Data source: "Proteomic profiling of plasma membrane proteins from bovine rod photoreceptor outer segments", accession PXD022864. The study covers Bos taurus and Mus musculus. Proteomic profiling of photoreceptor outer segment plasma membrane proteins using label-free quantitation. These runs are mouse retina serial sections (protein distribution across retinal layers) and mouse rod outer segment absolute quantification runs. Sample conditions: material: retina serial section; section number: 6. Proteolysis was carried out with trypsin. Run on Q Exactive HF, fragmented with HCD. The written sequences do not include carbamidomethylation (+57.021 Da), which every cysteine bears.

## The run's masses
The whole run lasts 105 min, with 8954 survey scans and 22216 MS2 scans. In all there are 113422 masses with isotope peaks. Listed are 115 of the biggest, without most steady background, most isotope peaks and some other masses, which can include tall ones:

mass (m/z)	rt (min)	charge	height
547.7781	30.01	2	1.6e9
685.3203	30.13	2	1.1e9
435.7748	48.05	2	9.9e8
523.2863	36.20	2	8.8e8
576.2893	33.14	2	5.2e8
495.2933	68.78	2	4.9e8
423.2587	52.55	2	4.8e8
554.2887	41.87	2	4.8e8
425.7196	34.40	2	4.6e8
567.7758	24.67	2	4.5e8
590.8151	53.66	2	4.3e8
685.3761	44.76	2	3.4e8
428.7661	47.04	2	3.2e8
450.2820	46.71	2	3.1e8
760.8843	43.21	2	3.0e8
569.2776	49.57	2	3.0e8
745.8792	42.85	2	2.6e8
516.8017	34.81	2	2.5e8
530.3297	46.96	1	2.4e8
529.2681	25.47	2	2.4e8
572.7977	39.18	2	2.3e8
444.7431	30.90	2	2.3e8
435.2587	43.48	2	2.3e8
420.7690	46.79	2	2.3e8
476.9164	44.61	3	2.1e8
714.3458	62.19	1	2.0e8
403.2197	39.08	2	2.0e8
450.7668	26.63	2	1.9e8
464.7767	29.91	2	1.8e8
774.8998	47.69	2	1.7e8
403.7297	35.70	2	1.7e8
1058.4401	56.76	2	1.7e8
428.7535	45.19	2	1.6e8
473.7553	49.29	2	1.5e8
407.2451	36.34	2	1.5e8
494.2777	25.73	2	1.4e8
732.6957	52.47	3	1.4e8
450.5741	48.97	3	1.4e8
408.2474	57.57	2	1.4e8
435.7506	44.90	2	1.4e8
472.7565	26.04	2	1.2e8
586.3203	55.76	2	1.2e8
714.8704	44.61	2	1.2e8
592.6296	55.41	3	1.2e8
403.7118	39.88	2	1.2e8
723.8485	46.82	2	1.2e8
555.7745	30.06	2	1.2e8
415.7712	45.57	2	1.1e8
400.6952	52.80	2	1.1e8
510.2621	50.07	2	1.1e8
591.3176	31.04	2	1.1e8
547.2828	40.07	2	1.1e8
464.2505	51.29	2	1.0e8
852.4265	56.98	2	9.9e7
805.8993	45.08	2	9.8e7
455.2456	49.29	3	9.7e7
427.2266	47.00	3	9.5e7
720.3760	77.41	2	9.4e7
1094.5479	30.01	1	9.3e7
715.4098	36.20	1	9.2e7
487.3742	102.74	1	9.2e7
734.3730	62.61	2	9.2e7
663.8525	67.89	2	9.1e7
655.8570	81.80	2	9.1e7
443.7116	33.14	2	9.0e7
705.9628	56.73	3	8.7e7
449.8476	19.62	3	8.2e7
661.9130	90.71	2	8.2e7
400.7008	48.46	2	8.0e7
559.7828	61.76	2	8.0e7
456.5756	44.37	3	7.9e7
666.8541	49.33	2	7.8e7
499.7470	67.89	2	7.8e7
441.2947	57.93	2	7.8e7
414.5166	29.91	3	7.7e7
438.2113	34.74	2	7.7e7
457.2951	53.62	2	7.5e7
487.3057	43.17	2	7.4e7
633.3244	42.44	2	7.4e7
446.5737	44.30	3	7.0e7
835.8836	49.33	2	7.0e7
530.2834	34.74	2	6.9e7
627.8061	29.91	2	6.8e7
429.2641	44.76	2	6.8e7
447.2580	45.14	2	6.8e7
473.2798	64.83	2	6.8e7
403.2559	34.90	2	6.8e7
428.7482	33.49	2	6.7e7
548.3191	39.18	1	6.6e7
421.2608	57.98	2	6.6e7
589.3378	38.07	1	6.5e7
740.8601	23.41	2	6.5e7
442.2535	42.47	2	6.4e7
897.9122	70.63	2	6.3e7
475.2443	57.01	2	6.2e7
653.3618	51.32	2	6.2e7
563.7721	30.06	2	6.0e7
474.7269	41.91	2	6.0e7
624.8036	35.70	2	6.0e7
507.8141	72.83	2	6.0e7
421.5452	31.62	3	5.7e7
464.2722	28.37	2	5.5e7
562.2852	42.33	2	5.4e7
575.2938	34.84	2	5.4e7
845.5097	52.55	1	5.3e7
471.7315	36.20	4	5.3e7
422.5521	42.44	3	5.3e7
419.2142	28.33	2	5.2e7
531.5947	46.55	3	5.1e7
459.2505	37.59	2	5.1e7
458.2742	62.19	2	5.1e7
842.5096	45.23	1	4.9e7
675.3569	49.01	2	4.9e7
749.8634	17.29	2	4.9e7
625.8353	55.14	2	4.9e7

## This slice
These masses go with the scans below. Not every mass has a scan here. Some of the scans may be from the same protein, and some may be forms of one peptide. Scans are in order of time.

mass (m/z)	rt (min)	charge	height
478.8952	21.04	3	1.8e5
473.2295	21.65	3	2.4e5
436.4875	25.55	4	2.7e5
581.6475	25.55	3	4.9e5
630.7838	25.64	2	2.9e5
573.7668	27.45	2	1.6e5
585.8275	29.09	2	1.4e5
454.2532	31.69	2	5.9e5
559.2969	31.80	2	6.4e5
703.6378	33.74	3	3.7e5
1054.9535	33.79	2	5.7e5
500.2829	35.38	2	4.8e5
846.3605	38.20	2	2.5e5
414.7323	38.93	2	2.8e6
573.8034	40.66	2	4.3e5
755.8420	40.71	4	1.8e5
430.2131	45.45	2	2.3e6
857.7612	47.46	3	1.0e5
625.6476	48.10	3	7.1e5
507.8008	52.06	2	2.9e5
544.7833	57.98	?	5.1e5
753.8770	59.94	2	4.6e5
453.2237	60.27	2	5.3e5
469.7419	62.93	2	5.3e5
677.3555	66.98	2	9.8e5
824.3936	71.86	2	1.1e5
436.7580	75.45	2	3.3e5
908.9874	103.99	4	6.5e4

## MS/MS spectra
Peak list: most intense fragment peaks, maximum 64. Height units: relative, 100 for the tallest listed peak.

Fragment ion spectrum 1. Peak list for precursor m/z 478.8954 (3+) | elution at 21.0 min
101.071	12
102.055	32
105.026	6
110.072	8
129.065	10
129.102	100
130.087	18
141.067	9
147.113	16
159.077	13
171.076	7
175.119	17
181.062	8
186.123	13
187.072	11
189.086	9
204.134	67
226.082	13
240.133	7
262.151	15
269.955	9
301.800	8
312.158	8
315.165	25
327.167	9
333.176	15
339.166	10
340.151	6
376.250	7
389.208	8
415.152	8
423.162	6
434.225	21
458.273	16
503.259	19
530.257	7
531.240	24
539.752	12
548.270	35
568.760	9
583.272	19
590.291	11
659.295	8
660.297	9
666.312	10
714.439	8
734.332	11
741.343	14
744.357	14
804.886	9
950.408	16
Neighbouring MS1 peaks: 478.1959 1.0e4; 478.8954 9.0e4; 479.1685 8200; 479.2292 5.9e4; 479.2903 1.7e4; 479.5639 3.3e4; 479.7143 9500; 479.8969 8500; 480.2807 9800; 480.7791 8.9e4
Rank 1: no confident match

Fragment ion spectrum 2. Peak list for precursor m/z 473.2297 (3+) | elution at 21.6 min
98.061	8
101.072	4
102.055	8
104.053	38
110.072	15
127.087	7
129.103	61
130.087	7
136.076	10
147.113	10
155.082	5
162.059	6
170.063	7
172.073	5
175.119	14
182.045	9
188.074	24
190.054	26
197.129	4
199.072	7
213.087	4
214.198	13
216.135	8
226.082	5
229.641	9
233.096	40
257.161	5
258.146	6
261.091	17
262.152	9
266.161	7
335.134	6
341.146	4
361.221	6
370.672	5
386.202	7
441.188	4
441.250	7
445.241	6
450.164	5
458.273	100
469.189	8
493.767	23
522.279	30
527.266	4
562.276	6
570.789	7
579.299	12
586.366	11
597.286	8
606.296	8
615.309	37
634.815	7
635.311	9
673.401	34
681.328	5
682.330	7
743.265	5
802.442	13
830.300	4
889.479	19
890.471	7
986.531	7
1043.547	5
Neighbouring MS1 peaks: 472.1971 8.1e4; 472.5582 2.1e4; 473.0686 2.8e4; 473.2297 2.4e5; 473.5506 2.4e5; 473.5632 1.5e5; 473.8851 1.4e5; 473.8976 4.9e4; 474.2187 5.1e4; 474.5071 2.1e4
Rank 1: MENGPSESKPVSR [99%]
From: DmX-like protein 2 (Dmxl2, Q8BPN8)
Ions assigned: imm. E 102.06, imm. M 104.05, internal-GP-CO 127.09, internal-GP 155.08, internal-NG 172.07, y1 175.12, internal-PV 197.13, internal-SK 216.14, y4(2+) 229.64, a2 233.10, b2 261.09, y2 262.15, y3 361.22, y4-NH3 441.25, y8(2+) 445.24, y4 458.27, y9(2+) 493.77, y10(2+) 522.28, y11-NH3(2+) 570.79, y11(2+) 579.30, y5 586.37, y12-H2O(2+) 634.82, y12-NH3(2+) 635.31, y6 673.40, y7 802.44, y8 889.48, y9 986.53, y10 1043.55

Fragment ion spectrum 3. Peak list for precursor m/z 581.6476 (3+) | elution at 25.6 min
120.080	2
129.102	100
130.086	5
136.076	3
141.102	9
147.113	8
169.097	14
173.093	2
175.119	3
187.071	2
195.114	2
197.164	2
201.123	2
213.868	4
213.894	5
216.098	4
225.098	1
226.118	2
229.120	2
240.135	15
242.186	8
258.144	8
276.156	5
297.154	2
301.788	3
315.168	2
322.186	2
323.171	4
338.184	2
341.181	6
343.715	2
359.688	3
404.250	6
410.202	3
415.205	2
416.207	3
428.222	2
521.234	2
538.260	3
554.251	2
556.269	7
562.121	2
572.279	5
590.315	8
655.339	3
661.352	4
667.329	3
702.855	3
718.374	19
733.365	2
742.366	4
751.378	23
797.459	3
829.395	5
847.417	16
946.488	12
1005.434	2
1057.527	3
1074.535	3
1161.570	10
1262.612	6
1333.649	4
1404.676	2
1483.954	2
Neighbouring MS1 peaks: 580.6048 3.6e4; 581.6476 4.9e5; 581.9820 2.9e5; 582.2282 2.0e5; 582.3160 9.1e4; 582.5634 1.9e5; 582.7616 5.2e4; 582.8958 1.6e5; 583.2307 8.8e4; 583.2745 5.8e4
Rank 1: IKPAATSQVEGAGEKEK [99%]
From: Zinc finger protein 512 (Znf512, Q69Z99)
Ions assigned: y1-H2O 129.10, y1-NH3 130.09, internal-PA-CO 141.10, y1 147.11, internal-PA 169.10, internal-AT 173.09, internal-EG 187.07, internal-VE-CO 201.12, internal-SQ 216.10, internal-VE 229.12, internal-PAA 240.14, b2 242.19, y2-H2O 258.14, y2 276.16, internal-SQV-H2O 297.15, internal-SQV 315.17, internal-PAAT 341.18, y7(2+) 359.69, y3 404.25, y8-H2O(2+) 415.21, internal-PAATSQ 556.27, y11-H2O(2+) 572.28, y5 590.32, y6 661.35, y13(2+) 667.33, y14(2+) 702.86, y7 718.37, y15-H2O(2+) 742.37, y15(2+) 751.38, b8 797.46, y8-H2O 829.40, y8 847.42, y9 946.49, y10-NH3 1057.53, y10 1074.54, y11 1161.57, y12 1262.61, y13 1333.65, y14 1404.68

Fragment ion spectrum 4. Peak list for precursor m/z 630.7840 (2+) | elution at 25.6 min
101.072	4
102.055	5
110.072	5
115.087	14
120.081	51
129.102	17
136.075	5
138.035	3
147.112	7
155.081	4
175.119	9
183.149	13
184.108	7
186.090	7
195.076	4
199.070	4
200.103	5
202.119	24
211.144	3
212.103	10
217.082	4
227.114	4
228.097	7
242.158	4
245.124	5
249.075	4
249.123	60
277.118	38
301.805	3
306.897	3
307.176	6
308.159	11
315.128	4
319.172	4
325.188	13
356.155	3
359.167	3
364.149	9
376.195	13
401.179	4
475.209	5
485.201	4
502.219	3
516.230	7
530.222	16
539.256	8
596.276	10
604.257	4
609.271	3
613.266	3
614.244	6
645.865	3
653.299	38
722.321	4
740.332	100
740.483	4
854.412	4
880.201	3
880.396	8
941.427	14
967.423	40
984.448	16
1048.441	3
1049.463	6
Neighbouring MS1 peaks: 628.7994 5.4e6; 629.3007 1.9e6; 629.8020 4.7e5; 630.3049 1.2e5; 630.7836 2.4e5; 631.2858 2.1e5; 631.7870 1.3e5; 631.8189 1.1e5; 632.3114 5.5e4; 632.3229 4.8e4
Rank 1: unidentified

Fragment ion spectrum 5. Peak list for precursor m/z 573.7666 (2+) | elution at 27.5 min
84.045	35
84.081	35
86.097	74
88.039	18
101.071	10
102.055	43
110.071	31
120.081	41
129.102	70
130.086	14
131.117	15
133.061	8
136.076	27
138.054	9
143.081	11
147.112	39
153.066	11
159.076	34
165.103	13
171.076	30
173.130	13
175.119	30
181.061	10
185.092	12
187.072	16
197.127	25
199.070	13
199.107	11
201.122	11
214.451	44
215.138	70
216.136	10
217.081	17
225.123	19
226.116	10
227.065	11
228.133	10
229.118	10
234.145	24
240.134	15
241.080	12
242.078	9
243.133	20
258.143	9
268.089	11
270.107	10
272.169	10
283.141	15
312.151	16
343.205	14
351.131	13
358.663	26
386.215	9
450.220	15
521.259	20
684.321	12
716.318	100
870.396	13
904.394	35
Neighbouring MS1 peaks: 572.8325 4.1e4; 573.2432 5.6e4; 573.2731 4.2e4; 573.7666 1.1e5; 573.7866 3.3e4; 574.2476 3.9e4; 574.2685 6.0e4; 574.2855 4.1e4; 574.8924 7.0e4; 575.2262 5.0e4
Rank 1: no peptide assigned

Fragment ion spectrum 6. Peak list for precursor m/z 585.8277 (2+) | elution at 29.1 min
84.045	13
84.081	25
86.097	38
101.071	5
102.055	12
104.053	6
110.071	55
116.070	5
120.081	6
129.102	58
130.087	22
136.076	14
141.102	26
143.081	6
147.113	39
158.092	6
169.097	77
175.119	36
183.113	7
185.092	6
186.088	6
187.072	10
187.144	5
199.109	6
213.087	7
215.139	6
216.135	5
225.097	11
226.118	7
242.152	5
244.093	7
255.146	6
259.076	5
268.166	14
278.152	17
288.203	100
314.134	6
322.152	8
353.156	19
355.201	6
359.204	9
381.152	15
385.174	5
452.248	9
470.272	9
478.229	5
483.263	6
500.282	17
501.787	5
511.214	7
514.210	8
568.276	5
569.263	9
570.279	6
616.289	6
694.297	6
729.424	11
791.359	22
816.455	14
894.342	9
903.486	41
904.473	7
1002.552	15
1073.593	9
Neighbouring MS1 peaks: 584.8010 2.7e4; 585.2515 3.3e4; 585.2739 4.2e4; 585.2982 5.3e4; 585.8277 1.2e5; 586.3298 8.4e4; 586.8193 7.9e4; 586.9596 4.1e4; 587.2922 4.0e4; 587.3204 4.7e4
Rank 1: PAVSSTKPDIR [99%]
From: Nuclear cap-binding protein subunit 3 (Ncbp3, Q8BZR9)
Ions assigned: imm. K-NH3 84.08, imm. L/I 86.10, a2 141.10, y1-NH3 158.09, b2 169.10, y1 175.12, internal-PD-CO 185.09, internal-PD 213.09, b3 268.17, y2 288.20, b4 355.20, y8(2+) 452.25, y4 500.28, y9(2+) 501.79, y6 729.42, y7 816.46, y8 903.49, y9 1002.55, y10 1073.59

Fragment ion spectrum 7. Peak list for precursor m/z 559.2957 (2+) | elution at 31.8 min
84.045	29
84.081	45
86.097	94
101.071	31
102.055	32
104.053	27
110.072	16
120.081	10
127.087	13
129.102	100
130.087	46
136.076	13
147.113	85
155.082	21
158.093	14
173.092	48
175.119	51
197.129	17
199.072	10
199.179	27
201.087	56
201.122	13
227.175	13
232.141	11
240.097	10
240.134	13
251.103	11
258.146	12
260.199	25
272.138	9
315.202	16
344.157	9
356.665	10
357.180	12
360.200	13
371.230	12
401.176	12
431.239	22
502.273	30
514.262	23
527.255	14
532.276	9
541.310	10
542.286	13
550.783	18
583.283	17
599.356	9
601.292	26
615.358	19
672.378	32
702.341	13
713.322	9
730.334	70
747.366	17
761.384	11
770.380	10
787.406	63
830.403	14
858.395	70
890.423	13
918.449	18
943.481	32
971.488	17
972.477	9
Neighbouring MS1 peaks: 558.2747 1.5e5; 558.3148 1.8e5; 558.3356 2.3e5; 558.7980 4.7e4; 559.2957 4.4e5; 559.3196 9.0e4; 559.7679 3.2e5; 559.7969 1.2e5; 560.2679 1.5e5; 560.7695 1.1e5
Rank 1: RDELSEQLK [99%]
From: Potassium voltage-gated channel subfamily V member 2 (Kcnv2, Q8CFS6)
Ions assigned: imm. E-H2O 84.05, imm. K-NH3 84.08, imm. L/I 86.10, imm. Q 101.07, imm. E 102.06, y1-H2O 129.10, y1-NH3 130.09, y1 147.11, y2 260.20, b2 272.14, b6-H2O(2+) 356.67, y3-NH3 371.23, b3 401.18, b4 514.26, parent-NH3(2+) 550.78, b5-H2O 583.28, b5 601.29, a6 702.34, b6-NH3 713.32, b6 730.33, a7 830.40, b7 858.40, y8-H2O 943.48, b8 971.49

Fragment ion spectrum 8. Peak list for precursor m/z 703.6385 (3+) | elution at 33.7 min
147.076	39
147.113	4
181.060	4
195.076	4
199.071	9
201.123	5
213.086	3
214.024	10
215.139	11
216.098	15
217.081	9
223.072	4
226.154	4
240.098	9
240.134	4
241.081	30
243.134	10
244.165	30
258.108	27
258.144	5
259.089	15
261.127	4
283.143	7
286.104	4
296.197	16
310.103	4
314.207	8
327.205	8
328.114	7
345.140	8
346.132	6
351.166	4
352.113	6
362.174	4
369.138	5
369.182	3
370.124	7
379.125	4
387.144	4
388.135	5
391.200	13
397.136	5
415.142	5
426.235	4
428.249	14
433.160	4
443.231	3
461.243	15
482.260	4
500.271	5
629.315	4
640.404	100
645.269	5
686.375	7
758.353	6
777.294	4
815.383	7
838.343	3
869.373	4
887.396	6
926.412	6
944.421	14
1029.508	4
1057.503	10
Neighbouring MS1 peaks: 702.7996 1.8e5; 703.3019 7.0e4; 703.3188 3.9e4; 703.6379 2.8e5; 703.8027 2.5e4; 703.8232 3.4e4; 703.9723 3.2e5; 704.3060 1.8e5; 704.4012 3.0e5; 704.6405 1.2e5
Rank 1: LEKEEEEGISQESSEEEQ [90%]
From: High mobility group protein HMG-I/HMG-Y (Hmga1, P17095)
Ions assigned: y1 147.08, a2 215.14, internal-GIS-H2O 240.13, b2 243.13, y2-H2O 258.11, internal-GIS 258.14, y2-NH3 259.09, internal-SQE 345.14, y3-NH3 388.14, b4-H2O 482.26, b4 500.27, b5 629.32, b6 758.35, b7 887.40, b8-H2O 926.41, b8 944.42, a9 1029.51, b9 1057.50

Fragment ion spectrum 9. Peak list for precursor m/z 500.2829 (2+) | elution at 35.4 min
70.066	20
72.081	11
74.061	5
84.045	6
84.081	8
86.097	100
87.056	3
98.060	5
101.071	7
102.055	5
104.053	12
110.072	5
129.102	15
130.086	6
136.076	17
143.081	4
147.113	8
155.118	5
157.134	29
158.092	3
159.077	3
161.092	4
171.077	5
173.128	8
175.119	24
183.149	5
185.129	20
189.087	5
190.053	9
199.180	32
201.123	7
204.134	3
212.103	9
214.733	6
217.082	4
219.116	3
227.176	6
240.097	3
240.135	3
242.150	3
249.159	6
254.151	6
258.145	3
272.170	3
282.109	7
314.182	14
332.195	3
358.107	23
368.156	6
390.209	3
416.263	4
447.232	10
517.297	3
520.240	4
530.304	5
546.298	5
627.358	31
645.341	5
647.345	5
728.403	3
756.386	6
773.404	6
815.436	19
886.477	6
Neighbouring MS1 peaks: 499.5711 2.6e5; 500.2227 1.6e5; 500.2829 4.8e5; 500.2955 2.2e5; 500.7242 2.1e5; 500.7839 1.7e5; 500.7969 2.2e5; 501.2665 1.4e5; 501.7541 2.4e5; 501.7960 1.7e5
Rank 1: LASTPNLQR [99%]
From: Potassium voltage-gated channel subfamily V member 2 (Kcnv2, Q8CFS6)
Ions assigned: imm. P 70.07, imm. T 74.06, imm. Q-NH3 84.05, imm. L/I 86.10, imm. N 87.06, imm. Q 101.07, a2 157.13, y1-NH3 158.09, internal-AS 159.08, internal-ST-CO 161.09, internal-ST-H2O 171.08, y1 175.12, b2 185.13, internal-ST 189.09, internal-PN 212.10, internal-LQ 242.15, b3-H2O 254.15, y5(2+) 314.18, y3 416.26, y4 530.30, y5 627.36, y6 728.40, y7 815.44, y8 886.48

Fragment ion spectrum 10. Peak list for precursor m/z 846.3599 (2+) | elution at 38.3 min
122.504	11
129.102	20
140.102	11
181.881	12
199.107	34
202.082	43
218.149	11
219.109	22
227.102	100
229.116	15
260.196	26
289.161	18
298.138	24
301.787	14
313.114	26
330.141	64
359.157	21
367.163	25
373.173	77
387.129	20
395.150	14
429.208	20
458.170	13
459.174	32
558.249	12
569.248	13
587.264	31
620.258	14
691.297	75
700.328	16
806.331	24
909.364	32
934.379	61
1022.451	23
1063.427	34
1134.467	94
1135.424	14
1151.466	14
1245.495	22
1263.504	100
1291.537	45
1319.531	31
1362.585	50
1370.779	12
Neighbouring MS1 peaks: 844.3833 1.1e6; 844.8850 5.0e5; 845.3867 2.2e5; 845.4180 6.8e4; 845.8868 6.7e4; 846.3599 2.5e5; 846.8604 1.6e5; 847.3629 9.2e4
Rank 1: none found

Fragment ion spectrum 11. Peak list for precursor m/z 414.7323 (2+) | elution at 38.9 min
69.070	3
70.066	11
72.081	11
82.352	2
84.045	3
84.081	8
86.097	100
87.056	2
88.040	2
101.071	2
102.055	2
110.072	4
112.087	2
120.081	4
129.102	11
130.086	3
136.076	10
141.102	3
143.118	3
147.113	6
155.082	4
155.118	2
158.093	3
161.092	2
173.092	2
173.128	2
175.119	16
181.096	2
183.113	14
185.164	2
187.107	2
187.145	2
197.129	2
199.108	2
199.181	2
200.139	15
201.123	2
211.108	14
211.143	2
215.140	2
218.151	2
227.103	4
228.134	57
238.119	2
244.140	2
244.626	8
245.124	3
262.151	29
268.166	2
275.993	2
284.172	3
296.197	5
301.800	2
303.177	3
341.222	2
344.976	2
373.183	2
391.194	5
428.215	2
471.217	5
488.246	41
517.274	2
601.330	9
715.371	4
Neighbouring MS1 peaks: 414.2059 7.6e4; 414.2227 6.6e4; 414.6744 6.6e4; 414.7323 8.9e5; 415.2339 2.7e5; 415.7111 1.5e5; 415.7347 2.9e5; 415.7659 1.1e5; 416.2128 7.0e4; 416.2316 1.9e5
Rank 1: INLPESR [99%]
From: Cone-rod homeobox protein (Crx, O54751) (or a close relative)
Ions assigned: imm. P 70.07, imm. E-H2O 84.05, imm. L/I 86.10, imm. N 87.06, imm. E 102.06, imm. R-NH3 112.09, y1-NH3 158.09, y1 175.12, internal-PE-CO 199.11, a2 200.14, b2-NH3 211.11, internal-LP 211.14, internal-PE 227.10, b2 228.13, y2-H2O 244.14, y4(2+) 244.63, y2-NH3 245.12, y2 262.15, b3 341.22, y3-H2O 373.18, y3 391.19, y4-NH3 471.22, y4 488.25, y5 601.33, y6 715.37

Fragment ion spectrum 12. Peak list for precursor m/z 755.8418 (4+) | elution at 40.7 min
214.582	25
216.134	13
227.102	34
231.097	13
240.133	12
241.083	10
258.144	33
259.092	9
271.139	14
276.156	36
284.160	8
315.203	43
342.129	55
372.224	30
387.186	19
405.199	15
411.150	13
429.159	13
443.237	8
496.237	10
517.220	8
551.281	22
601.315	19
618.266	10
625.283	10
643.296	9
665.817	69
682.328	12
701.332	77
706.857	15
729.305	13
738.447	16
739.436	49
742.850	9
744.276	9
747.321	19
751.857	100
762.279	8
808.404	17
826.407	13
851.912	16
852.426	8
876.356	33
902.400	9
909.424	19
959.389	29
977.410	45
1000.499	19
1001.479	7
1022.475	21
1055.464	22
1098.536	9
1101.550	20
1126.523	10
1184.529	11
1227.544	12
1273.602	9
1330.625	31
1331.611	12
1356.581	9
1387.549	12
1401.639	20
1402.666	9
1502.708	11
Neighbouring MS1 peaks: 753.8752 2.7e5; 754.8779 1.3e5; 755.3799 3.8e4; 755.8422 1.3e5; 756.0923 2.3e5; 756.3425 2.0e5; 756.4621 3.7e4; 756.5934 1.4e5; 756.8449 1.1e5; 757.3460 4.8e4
Rank 1: SKEGDTEETPEDSLTAGGDTGGREPVEEK [99%]
From: General transcription factor 3C polypeptide 4 (Gtf3c4, Q8BMQ2)
Ions assigned: b2 216.13, internal-PE 227.10, internal-TE 231.10, internal-EE-H2O 241.08, y2-H2O 258.14, internal-EE 259.09, y2 276.16, internal-PED 342.13, y3-H2O 387.19, y3 405.20, internal-PEDS 429.16, b5 517.22, y10(2+) 551.28, y5 601.32, b6 618.27, internal-PEDSLT 643.30, y13(2+) 665.82, y14(2+) 701.33, b7-H2O 729.31, y15-H2O(2+) 742.85, b7 747.32, y15(2+) 751.86, y16(2+) 808.40, y17(2+) 851.91, b8 876.36, y18(2+) 909.42, b9-H2O 959.39, b9 977.41, y9 1000.50, y20(2+) 1022.48, y10 1101.55, y12 1273.60, y13 1330.63, b13-H2O 1387.55, y14 1401.64, y15 1502.71

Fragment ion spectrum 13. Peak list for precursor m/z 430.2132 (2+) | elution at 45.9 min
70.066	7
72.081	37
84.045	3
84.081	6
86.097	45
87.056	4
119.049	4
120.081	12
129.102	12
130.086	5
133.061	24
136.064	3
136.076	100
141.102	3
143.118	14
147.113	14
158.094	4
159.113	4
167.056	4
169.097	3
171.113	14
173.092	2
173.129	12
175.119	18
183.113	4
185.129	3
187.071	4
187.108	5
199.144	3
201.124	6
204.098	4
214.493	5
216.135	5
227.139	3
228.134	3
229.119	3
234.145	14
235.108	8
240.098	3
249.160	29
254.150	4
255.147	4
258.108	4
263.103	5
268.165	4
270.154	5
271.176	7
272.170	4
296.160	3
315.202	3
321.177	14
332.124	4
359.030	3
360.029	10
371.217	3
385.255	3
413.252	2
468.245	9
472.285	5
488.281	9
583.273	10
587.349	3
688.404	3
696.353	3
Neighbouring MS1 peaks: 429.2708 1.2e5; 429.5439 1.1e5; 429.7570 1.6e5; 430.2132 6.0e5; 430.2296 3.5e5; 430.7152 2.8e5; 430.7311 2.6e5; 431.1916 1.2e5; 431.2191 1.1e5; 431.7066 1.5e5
Rank 1: YLDFSSK [99%]
From: Peripherin-2 (Prph2, P15499)
Ions assigned: imm. K-NH3 84.08, imm. L/I 86.10, imm. F 120.08, y1-H2O 129.10, y1-NH3 130.09, imm. Y 136.08, y1 147.11, internal-LD-CO 201.12, y2-H2O 216.14, internal-LD 229.12, y2 234.15, internal-FS 235.11, a2 249.16, internal-DF 263.10, y3 321.18, y4 468.25, y5 583.27, y6 696.35

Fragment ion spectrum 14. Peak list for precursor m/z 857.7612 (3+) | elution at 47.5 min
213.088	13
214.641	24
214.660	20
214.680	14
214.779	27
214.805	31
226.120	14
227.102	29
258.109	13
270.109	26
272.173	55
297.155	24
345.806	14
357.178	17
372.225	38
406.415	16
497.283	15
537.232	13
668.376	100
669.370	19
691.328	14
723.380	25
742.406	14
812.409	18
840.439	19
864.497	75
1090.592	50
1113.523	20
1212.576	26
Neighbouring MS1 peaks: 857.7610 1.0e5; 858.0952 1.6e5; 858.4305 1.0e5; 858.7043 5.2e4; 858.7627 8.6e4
Rank 1: AGKEQGGNEELVGPDPEPVPAQPQK [90%]
From: Zinc finger protein 512 (Znf512, Q69Z99)
Ions assigned: internal-GPD 270.11, internal-PAQ 297.16, y3 372.23, y6 668.38, y8 864.50, y10 1090.59, b11 1113.52

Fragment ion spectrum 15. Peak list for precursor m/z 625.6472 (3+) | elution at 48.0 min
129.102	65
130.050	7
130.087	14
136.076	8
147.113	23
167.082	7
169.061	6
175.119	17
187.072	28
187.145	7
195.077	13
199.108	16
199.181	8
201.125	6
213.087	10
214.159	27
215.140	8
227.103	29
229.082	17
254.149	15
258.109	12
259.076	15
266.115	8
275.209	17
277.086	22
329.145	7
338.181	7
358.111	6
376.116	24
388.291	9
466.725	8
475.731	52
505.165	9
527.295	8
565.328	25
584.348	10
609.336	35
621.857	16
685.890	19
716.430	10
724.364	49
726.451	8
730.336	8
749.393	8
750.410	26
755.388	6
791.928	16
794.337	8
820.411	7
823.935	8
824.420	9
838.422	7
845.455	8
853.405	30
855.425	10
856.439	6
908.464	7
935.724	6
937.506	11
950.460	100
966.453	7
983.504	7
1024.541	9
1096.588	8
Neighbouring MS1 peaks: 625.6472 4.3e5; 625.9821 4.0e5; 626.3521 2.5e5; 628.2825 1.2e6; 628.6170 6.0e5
Rank 1: [Acetyl]-GEM[Oxidation]EQLRQEAEQLKK [99%]
From: Guanine nucleotide-binding protein G(I)/G(S)/G(T) subunit beta-3 (Gnb3, Q61011)
Ions assigned: y1-H2O 129.10, y1-NH3 130.09, y1 147.11, b2 229.08, y2 275.21, internal-QEA 329.15, b3-H2O 358.11, b3 376.12, y3 388.29, b4 505.17, internal-EQLR 527.30, y9(2+) 565.33, y10(2+) 621.86, y11(2+) 685.89, y6 716.43, y12(2+) 750.41, y13-CH4SO(2+) 791.93, y13(2+) 823.94

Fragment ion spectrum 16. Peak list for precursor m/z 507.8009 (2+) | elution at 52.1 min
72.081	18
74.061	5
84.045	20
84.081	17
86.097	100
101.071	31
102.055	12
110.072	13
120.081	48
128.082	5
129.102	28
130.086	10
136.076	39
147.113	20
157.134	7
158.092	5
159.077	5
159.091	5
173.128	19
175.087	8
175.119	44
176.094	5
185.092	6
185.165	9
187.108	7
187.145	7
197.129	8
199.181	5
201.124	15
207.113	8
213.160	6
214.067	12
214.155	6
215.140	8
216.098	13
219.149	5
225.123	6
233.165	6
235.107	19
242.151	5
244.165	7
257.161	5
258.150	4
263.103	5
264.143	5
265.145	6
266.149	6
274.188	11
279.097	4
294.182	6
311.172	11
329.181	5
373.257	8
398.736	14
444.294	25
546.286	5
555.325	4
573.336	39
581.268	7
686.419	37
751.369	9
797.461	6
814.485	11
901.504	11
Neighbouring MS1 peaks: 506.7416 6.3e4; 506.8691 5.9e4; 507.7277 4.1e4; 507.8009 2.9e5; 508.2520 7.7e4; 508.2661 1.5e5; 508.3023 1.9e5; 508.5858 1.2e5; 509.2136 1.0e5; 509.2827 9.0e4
Rank 1: LSQLEAVVR [99%]
From: Voltage-dependent calcium channel subunit alpha-2/delta-4 (Cacna2d4, Q5RJF7)
Ions assigned: imm. V 72.08, imm. E-H2O 84.05, imm. L/I 86.10, imm. Q 101.07, imm. E 102.06, y1-NH3 158.09, a2 173.13, y1 175.12, b2 201.12, internal-QL-CO 214.16, internal-SQ 216.10, internal-QL 242.15, y2-NH3 257.16, y2 274.19, b3-H2O 311.17, b3 329.18, y3 373.26, y7-H2O(2+) 398.74, y4 444.29, y5-H2O 555.33, y5 573.34, y6 686.42, y7-NH3 797.46, y7 814.49, y8 901.50

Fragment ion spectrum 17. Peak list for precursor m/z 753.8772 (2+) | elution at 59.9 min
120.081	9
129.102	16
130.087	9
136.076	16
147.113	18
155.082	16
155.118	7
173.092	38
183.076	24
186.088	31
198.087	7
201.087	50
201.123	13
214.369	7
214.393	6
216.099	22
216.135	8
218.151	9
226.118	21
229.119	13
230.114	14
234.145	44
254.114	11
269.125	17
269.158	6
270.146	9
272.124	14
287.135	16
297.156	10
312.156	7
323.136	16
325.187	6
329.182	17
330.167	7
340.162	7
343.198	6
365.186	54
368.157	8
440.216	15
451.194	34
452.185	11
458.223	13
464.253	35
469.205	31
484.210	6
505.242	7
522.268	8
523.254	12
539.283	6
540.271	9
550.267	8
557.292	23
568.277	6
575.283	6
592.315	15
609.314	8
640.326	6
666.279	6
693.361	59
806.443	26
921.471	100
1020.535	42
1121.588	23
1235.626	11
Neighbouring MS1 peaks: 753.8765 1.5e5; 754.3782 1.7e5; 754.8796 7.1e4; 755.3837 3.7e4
Rank 1: EAANTVDITQVMSK [99%]
From: a variant or close relative of Regulator of G-protein signaling 9 (Rgs9, O54828)
Ions assigned: y1-H2O 129.10, y1-NH3 130.09, y1 147.11, a2 173.09, b2-H2O 183.08, internal-AN 186.09, internal-NT-H2O 198.09, b2 201.09, internal-TV 201.12, internal-NT 216.10, y2-H2O 216.14, internal-DI 229.12, internal-TQ 230.11, y2 234.15, b3-H2O 254.11, internal-ANT-H2O 269.13, b3 272.12, internal-ANT 287.14, internal-DIT-H2O 312.16, internal-ITQ-H2O 325.19, internal-TQV 329.18, internal-DIT 330.17, internal-ITQ 343.20, y3 365.19, b4-H2O 368.16, internal-DITQ 458.22, y4 464.25, b5-H2O 469.21, b6-H2O 568.28, y5-NH3 575.28, y5 592.32, y11-H2O(2+) 609.31, y6 693.36, y7 806.44, y8 921.47, y9 1020.54, y10 1121.59, y11 1235.63

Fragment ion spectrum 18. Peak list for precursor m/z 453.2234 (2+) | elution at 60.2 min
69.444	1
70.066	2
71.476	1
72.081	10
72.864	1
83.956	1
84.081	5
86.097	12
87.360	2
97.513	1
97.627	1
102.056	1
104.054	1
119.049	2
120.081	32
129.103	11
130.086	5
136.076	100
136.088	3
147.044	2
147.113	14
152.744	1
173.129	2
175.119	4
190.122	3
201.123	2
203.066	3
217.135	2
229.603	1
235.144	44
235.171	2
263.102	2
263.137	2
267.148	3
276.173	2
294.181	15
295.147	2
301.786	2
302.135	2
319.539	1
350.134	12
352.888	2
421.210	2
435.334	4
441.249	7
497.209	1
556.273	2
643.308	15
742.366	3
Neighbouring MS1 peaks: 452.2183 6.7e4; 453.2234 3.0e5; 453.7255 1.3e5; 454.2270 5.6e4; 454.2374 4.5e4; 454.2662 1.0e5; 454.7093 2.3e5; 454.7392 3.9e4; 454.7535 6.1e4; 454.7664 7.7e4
Rank 1: YVSDFFK [99%]
From: Phospholipid phosphatase 2 (Plpp2, Q9DAX2) (or a close relative)
Ions assigned: imm. V 72.08, imm. K-NH3 84.08, imm. F 120.08, y1-H2O 129.10, y1-NH3 130.09, imm. Y 136.08, y1 147.11, internal-SD 203.07, a2 235.14, internal-DF 263.10, b2 263.14, y2-H2O 276.17, y2 294.18, internal-VSD 302.14, internal-SDF 350.13, y3 441.25, y4 556.27, y5 643.31

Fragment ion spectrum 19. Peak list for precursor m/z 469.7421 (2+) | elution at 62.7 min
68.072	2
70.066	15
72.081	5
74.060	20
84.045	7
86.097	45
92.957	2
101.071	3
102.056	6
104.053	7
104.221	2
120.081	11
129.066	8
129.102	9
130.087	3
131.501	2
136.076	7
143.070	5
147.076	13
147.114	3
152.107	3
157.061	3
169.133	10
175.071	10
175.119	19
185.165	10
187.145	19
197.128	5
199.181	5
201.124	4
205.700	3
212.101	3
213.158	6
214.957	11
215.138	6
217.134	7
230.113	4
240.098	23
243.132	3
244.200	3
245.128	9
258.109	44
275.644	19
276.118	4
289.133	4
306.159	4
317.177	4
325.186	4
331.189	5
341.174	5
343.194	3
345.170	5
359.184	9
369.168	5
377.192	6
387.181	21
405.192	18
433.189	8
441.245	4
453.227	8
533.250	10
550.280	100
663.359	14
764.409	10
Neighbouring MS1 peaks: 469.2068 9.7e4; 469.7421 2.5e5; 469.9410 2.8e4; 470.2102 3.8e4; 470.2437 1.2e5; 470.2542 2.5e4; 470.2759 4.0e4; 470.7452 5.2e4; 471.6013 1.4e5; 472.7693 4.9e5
Rank 1: SSTLPFMR [99%]
From: Regulator of G-protein signaling 9 (Rgs9, O54828)
Ions assigned: imm. P 70.07, imm. T 74.06, imm. L/I 86.10, imm. M 104.05, imm. F 120.08, a2 147.08, b2-H2O 157.06, b2 175.07, y1 175.12, internal-TL-CO 187.15, internal-TL-H2O 197.13, internal-TL 215.14, internal-PF-CO 217.13, internal-PF 245.13, b3-H2O 258.11, y4(2+) 275.64, b3 276.12, y2-NH3 289.13, y2 306.16, y3 453.23, y4-NH3 533.25, y4 550.28, y5 663.36, y6 764.41

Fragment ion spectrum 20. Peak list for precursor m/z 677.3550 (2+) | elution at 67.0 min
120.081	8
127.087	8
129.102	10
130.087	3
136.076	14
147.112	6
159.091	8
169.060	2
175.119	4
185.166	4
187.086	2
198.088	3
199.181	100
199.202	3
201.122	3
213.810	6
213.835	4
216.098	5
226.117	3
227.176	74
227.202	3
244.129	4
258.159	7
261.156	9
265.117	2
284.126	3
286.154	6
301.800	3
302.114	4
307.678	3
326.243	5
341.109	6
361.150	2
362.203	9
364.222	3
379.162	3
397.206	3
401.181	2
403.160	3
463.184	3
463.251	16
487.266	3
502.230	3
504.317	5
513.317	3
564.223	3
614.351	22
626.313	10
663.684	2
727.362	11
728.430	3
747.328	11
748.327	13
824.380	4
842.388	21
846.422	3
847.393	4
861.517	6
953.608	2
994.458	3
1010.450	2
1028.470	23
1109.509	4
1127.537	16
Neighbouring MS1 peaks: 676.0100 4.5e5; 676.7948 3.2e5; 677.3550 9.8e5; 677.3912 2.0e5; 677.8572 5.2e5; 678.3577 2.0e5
Rank 1: LIVWDTYTTNK [99%]
From: Guanine nucleotide-binding protein G(I)/G(S)/G(T) subunit beta-3 (Gnb3, Q61011)
Ions assigned: y1-H2O 129.10, y1-NH3 130.09, imm. Y 136.08, y1 147.11, imm. W 159.09, internal-TN-H2O 198.09, a2 199.18, internal-TN 216.10, b2 227.18, y2-NH3 244.13, internal-VW-CO 258.16, y2 261.16, internal-TY 265.12, internal-VW 286.15, internal-WD 302.11, b3 326.24, y3 362.20, internal-VWD 401.18, internal-WDT 403.16, y4 463.25, internal-VWDT 502.23, y5 626.31, y6 727.36, y7-H2O 824.38, y7 842.39, y8-H2O 1010.45, y8 1028.47, y9 1127.54

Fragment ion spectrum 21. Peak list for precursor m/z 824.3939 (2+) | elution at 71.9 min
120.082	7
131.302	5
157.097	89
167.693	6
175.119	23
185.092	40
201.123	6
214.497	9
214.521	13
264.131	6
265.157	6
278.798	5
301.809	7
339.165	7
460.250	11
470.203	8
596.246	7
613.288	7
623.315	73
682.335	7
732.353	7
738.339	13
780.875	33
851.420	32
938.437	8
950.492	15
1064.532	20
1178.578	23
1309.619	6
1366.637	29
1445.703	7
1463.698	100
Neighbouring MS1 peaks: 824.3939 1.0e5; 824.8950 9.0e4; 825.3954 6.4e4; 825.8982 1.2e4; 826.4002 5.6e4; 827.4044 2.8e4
Rank 1: SPPGMNNVLDYGLDR [99%]
From: Regulator of G-protein signaling 9 (Rgs9, O54828)
Ions assigned: a2 157.10, y1 175.12, b2 185.09, b3-H2O 264.13, b4 339.17, y4 460.25, b5 470.20, y5 623.32, y13(2+) 732.35, y6 738.34, y14(2+) 780.88, y7 851.42, y8 950.49, y9 1064.53, y10 1178.58, y11 1309.62, y12 1366.64, y13 1463.70

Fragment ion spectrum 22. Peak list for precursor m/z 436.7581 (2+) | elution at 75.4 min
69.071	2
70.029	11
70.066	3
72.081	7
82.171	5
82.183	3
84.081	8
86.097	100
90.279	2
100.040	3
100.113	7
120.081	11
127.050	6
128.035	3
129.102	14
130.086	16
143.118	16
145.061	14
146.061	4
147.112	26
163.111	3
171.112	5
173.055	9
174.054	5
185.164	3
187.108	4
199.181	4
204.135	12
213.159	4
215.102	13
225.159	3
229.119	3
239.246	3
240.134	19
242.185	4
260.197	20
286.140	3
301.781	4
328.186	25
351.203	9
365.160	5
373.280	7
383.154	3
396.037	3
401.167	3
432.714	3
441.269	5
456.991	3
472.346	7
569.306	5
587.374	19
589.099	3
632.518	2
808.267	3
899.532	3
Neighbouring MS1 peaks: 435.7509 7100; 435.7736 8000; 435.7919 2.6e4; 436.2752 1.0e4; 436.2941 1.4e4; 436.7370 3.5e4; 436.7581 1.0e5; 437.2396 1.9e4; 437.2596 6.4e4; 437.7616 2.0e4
Rank 1: ADVDVLIK [99%]
From: Parathyroid hormone (PTH, P01268, Bos taurus)
Ions assigned: imm. V 72.08, imm. K-NH3 84.08, imm. L/I 86.10, y1-H2O 129.10, y1-NH3 130.09, y1 147.11, internal-VL-CO 185.16, internal-DV-CO 187.11, internal-VL 213.16, internal-DV 215.10, y2-H2O 242.19, y2 260.20, b3 286.14, internal-DVL 328.19, y3 373.28, b4-H2O 383.15, b4 401.17, internal-DVLI 441.27, y4 472.35, y5 587.37

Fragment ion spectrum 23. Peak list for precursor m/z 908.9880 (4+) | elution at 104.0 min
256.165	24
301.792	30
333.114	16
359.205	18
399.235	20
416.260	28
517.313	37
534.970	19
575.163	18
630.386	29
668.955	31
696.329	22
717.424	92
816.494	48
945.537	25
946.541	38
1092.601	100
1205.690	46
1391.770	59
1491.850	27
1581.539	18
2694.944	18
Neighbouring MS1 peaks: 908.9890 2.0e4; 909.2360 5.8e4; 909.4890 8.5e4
Rank 1: AALLNYYSSLMNSMGVVTLLVWLFEVSITAGLR selected as M+1 [90%]
From: Peripherin-2 (Prph2, P15499)
Ions assigned: b3 256.17, y4-NH3 399.24, y4 416.26, y5 517.31, y6 630.39, y7 717.42, y8 816.49, y9 945.54, y9 13C 946.54, y10 1092.60, y11 1205.69, y12 1391.77

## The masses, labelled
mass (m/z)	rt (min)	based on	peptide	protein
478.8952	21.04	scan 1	unassigned	-
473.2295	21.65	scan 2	MENGPSESKPVSR	Dmxl2
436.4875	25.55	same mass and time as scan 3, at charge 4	IKPAATSQVEGAGEKEK	Znf512
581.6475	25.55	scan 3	IKPAATSQVEGAGEKEK	Znf512
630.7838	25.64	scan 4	unassigned	-
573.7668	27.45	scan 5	unassigned	-
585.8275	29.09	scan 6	PAVSSTKPDIR	Ncbp3
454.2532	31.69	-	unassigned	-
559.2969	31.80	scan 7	RDELSEQLK	Kcnv2
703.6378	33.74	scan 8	LEKEEEEGISQESSEEEQ	Hmga1
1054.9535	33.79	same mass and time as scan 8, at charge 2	LEKEEEEGISQESSEEEQ	Hmga1
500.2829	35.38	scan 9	LASTPNLQR	Kcnv2
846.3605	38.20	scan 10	unassigned	-
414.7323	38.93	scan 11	INLPESR	Crx (or a close relative)
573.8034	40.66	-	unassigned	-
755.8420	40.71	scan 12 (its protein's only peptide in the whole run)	SKEGDTEETPEDSLTAGGDTGGREPVEEK	Gtf3c4 (rests on one peptide)
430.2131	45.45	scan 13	YLDFSSK	Prph2
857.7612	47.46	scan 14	AGKEQGGNEELVGPDPEPVPAQPQK	Znf512
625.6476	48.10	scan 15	[Acetyl]-GEM[Oxidation]EQLRQEAEQLKK	Gnb3
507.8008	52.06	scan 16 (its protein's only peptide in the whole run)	LSQLEAVVR	Cacna2d4 (rests on one peptide)
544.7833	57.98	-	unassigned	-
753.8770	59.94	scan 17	EAANTVDITQVMSK	a variant or close relative of Rgs9
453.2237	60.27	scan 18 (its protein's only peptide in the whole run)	YVSDFFK	Plpp2 (or a close relative) (rests on one peptide)
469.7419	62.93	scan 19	SSTLPFMR	Rgs9
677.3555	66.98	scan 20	LIVWDTYTTNK	Gnb3
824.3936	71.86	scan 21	SPPGMNNVLDYGLDR	Rgs9
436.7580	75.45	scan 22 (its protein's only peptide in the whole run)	ADVDVLIK	PTH (rests on one peptide)
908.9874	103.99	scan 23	AALLNYYSSLMNSMGVVTLLVWLFEVSITAGLR selected as M+1	Prph2

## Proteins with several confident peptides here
- Scans 3 and 14: 2 peptides of Zinc finger protein 512 (Znf512, Q69Z99). These scans cover residues 83-99 and 525-549 of its 562 residues.
- Scans 7 and 9: 2 peptides of Potassium voltage-gated channel subfamily V member 2 (Kcnv2, Q8CFS6). These scans cover residues 215-223 and 329-337 of its 562 residues.
- Scans 13 and 23: 2 peptides of Peripherin-2 (Prph2, P15499). These scans cover residues 184-190 and 252-284 of its 346 residues.
- Scans 15 and 20: 2 peptides of Guanine nucleotide-binding protein G(I)/G(S)/G(T) subunit beta-3 (Gnb3, Q61011). These scans cover residues 2-16 and 79-89 of its 340 residues.
- Scans 17, 19 and 21: 3 peptides of Regulator of G-protein signaling 9 (Rgs9, O54828) or of its close relatives.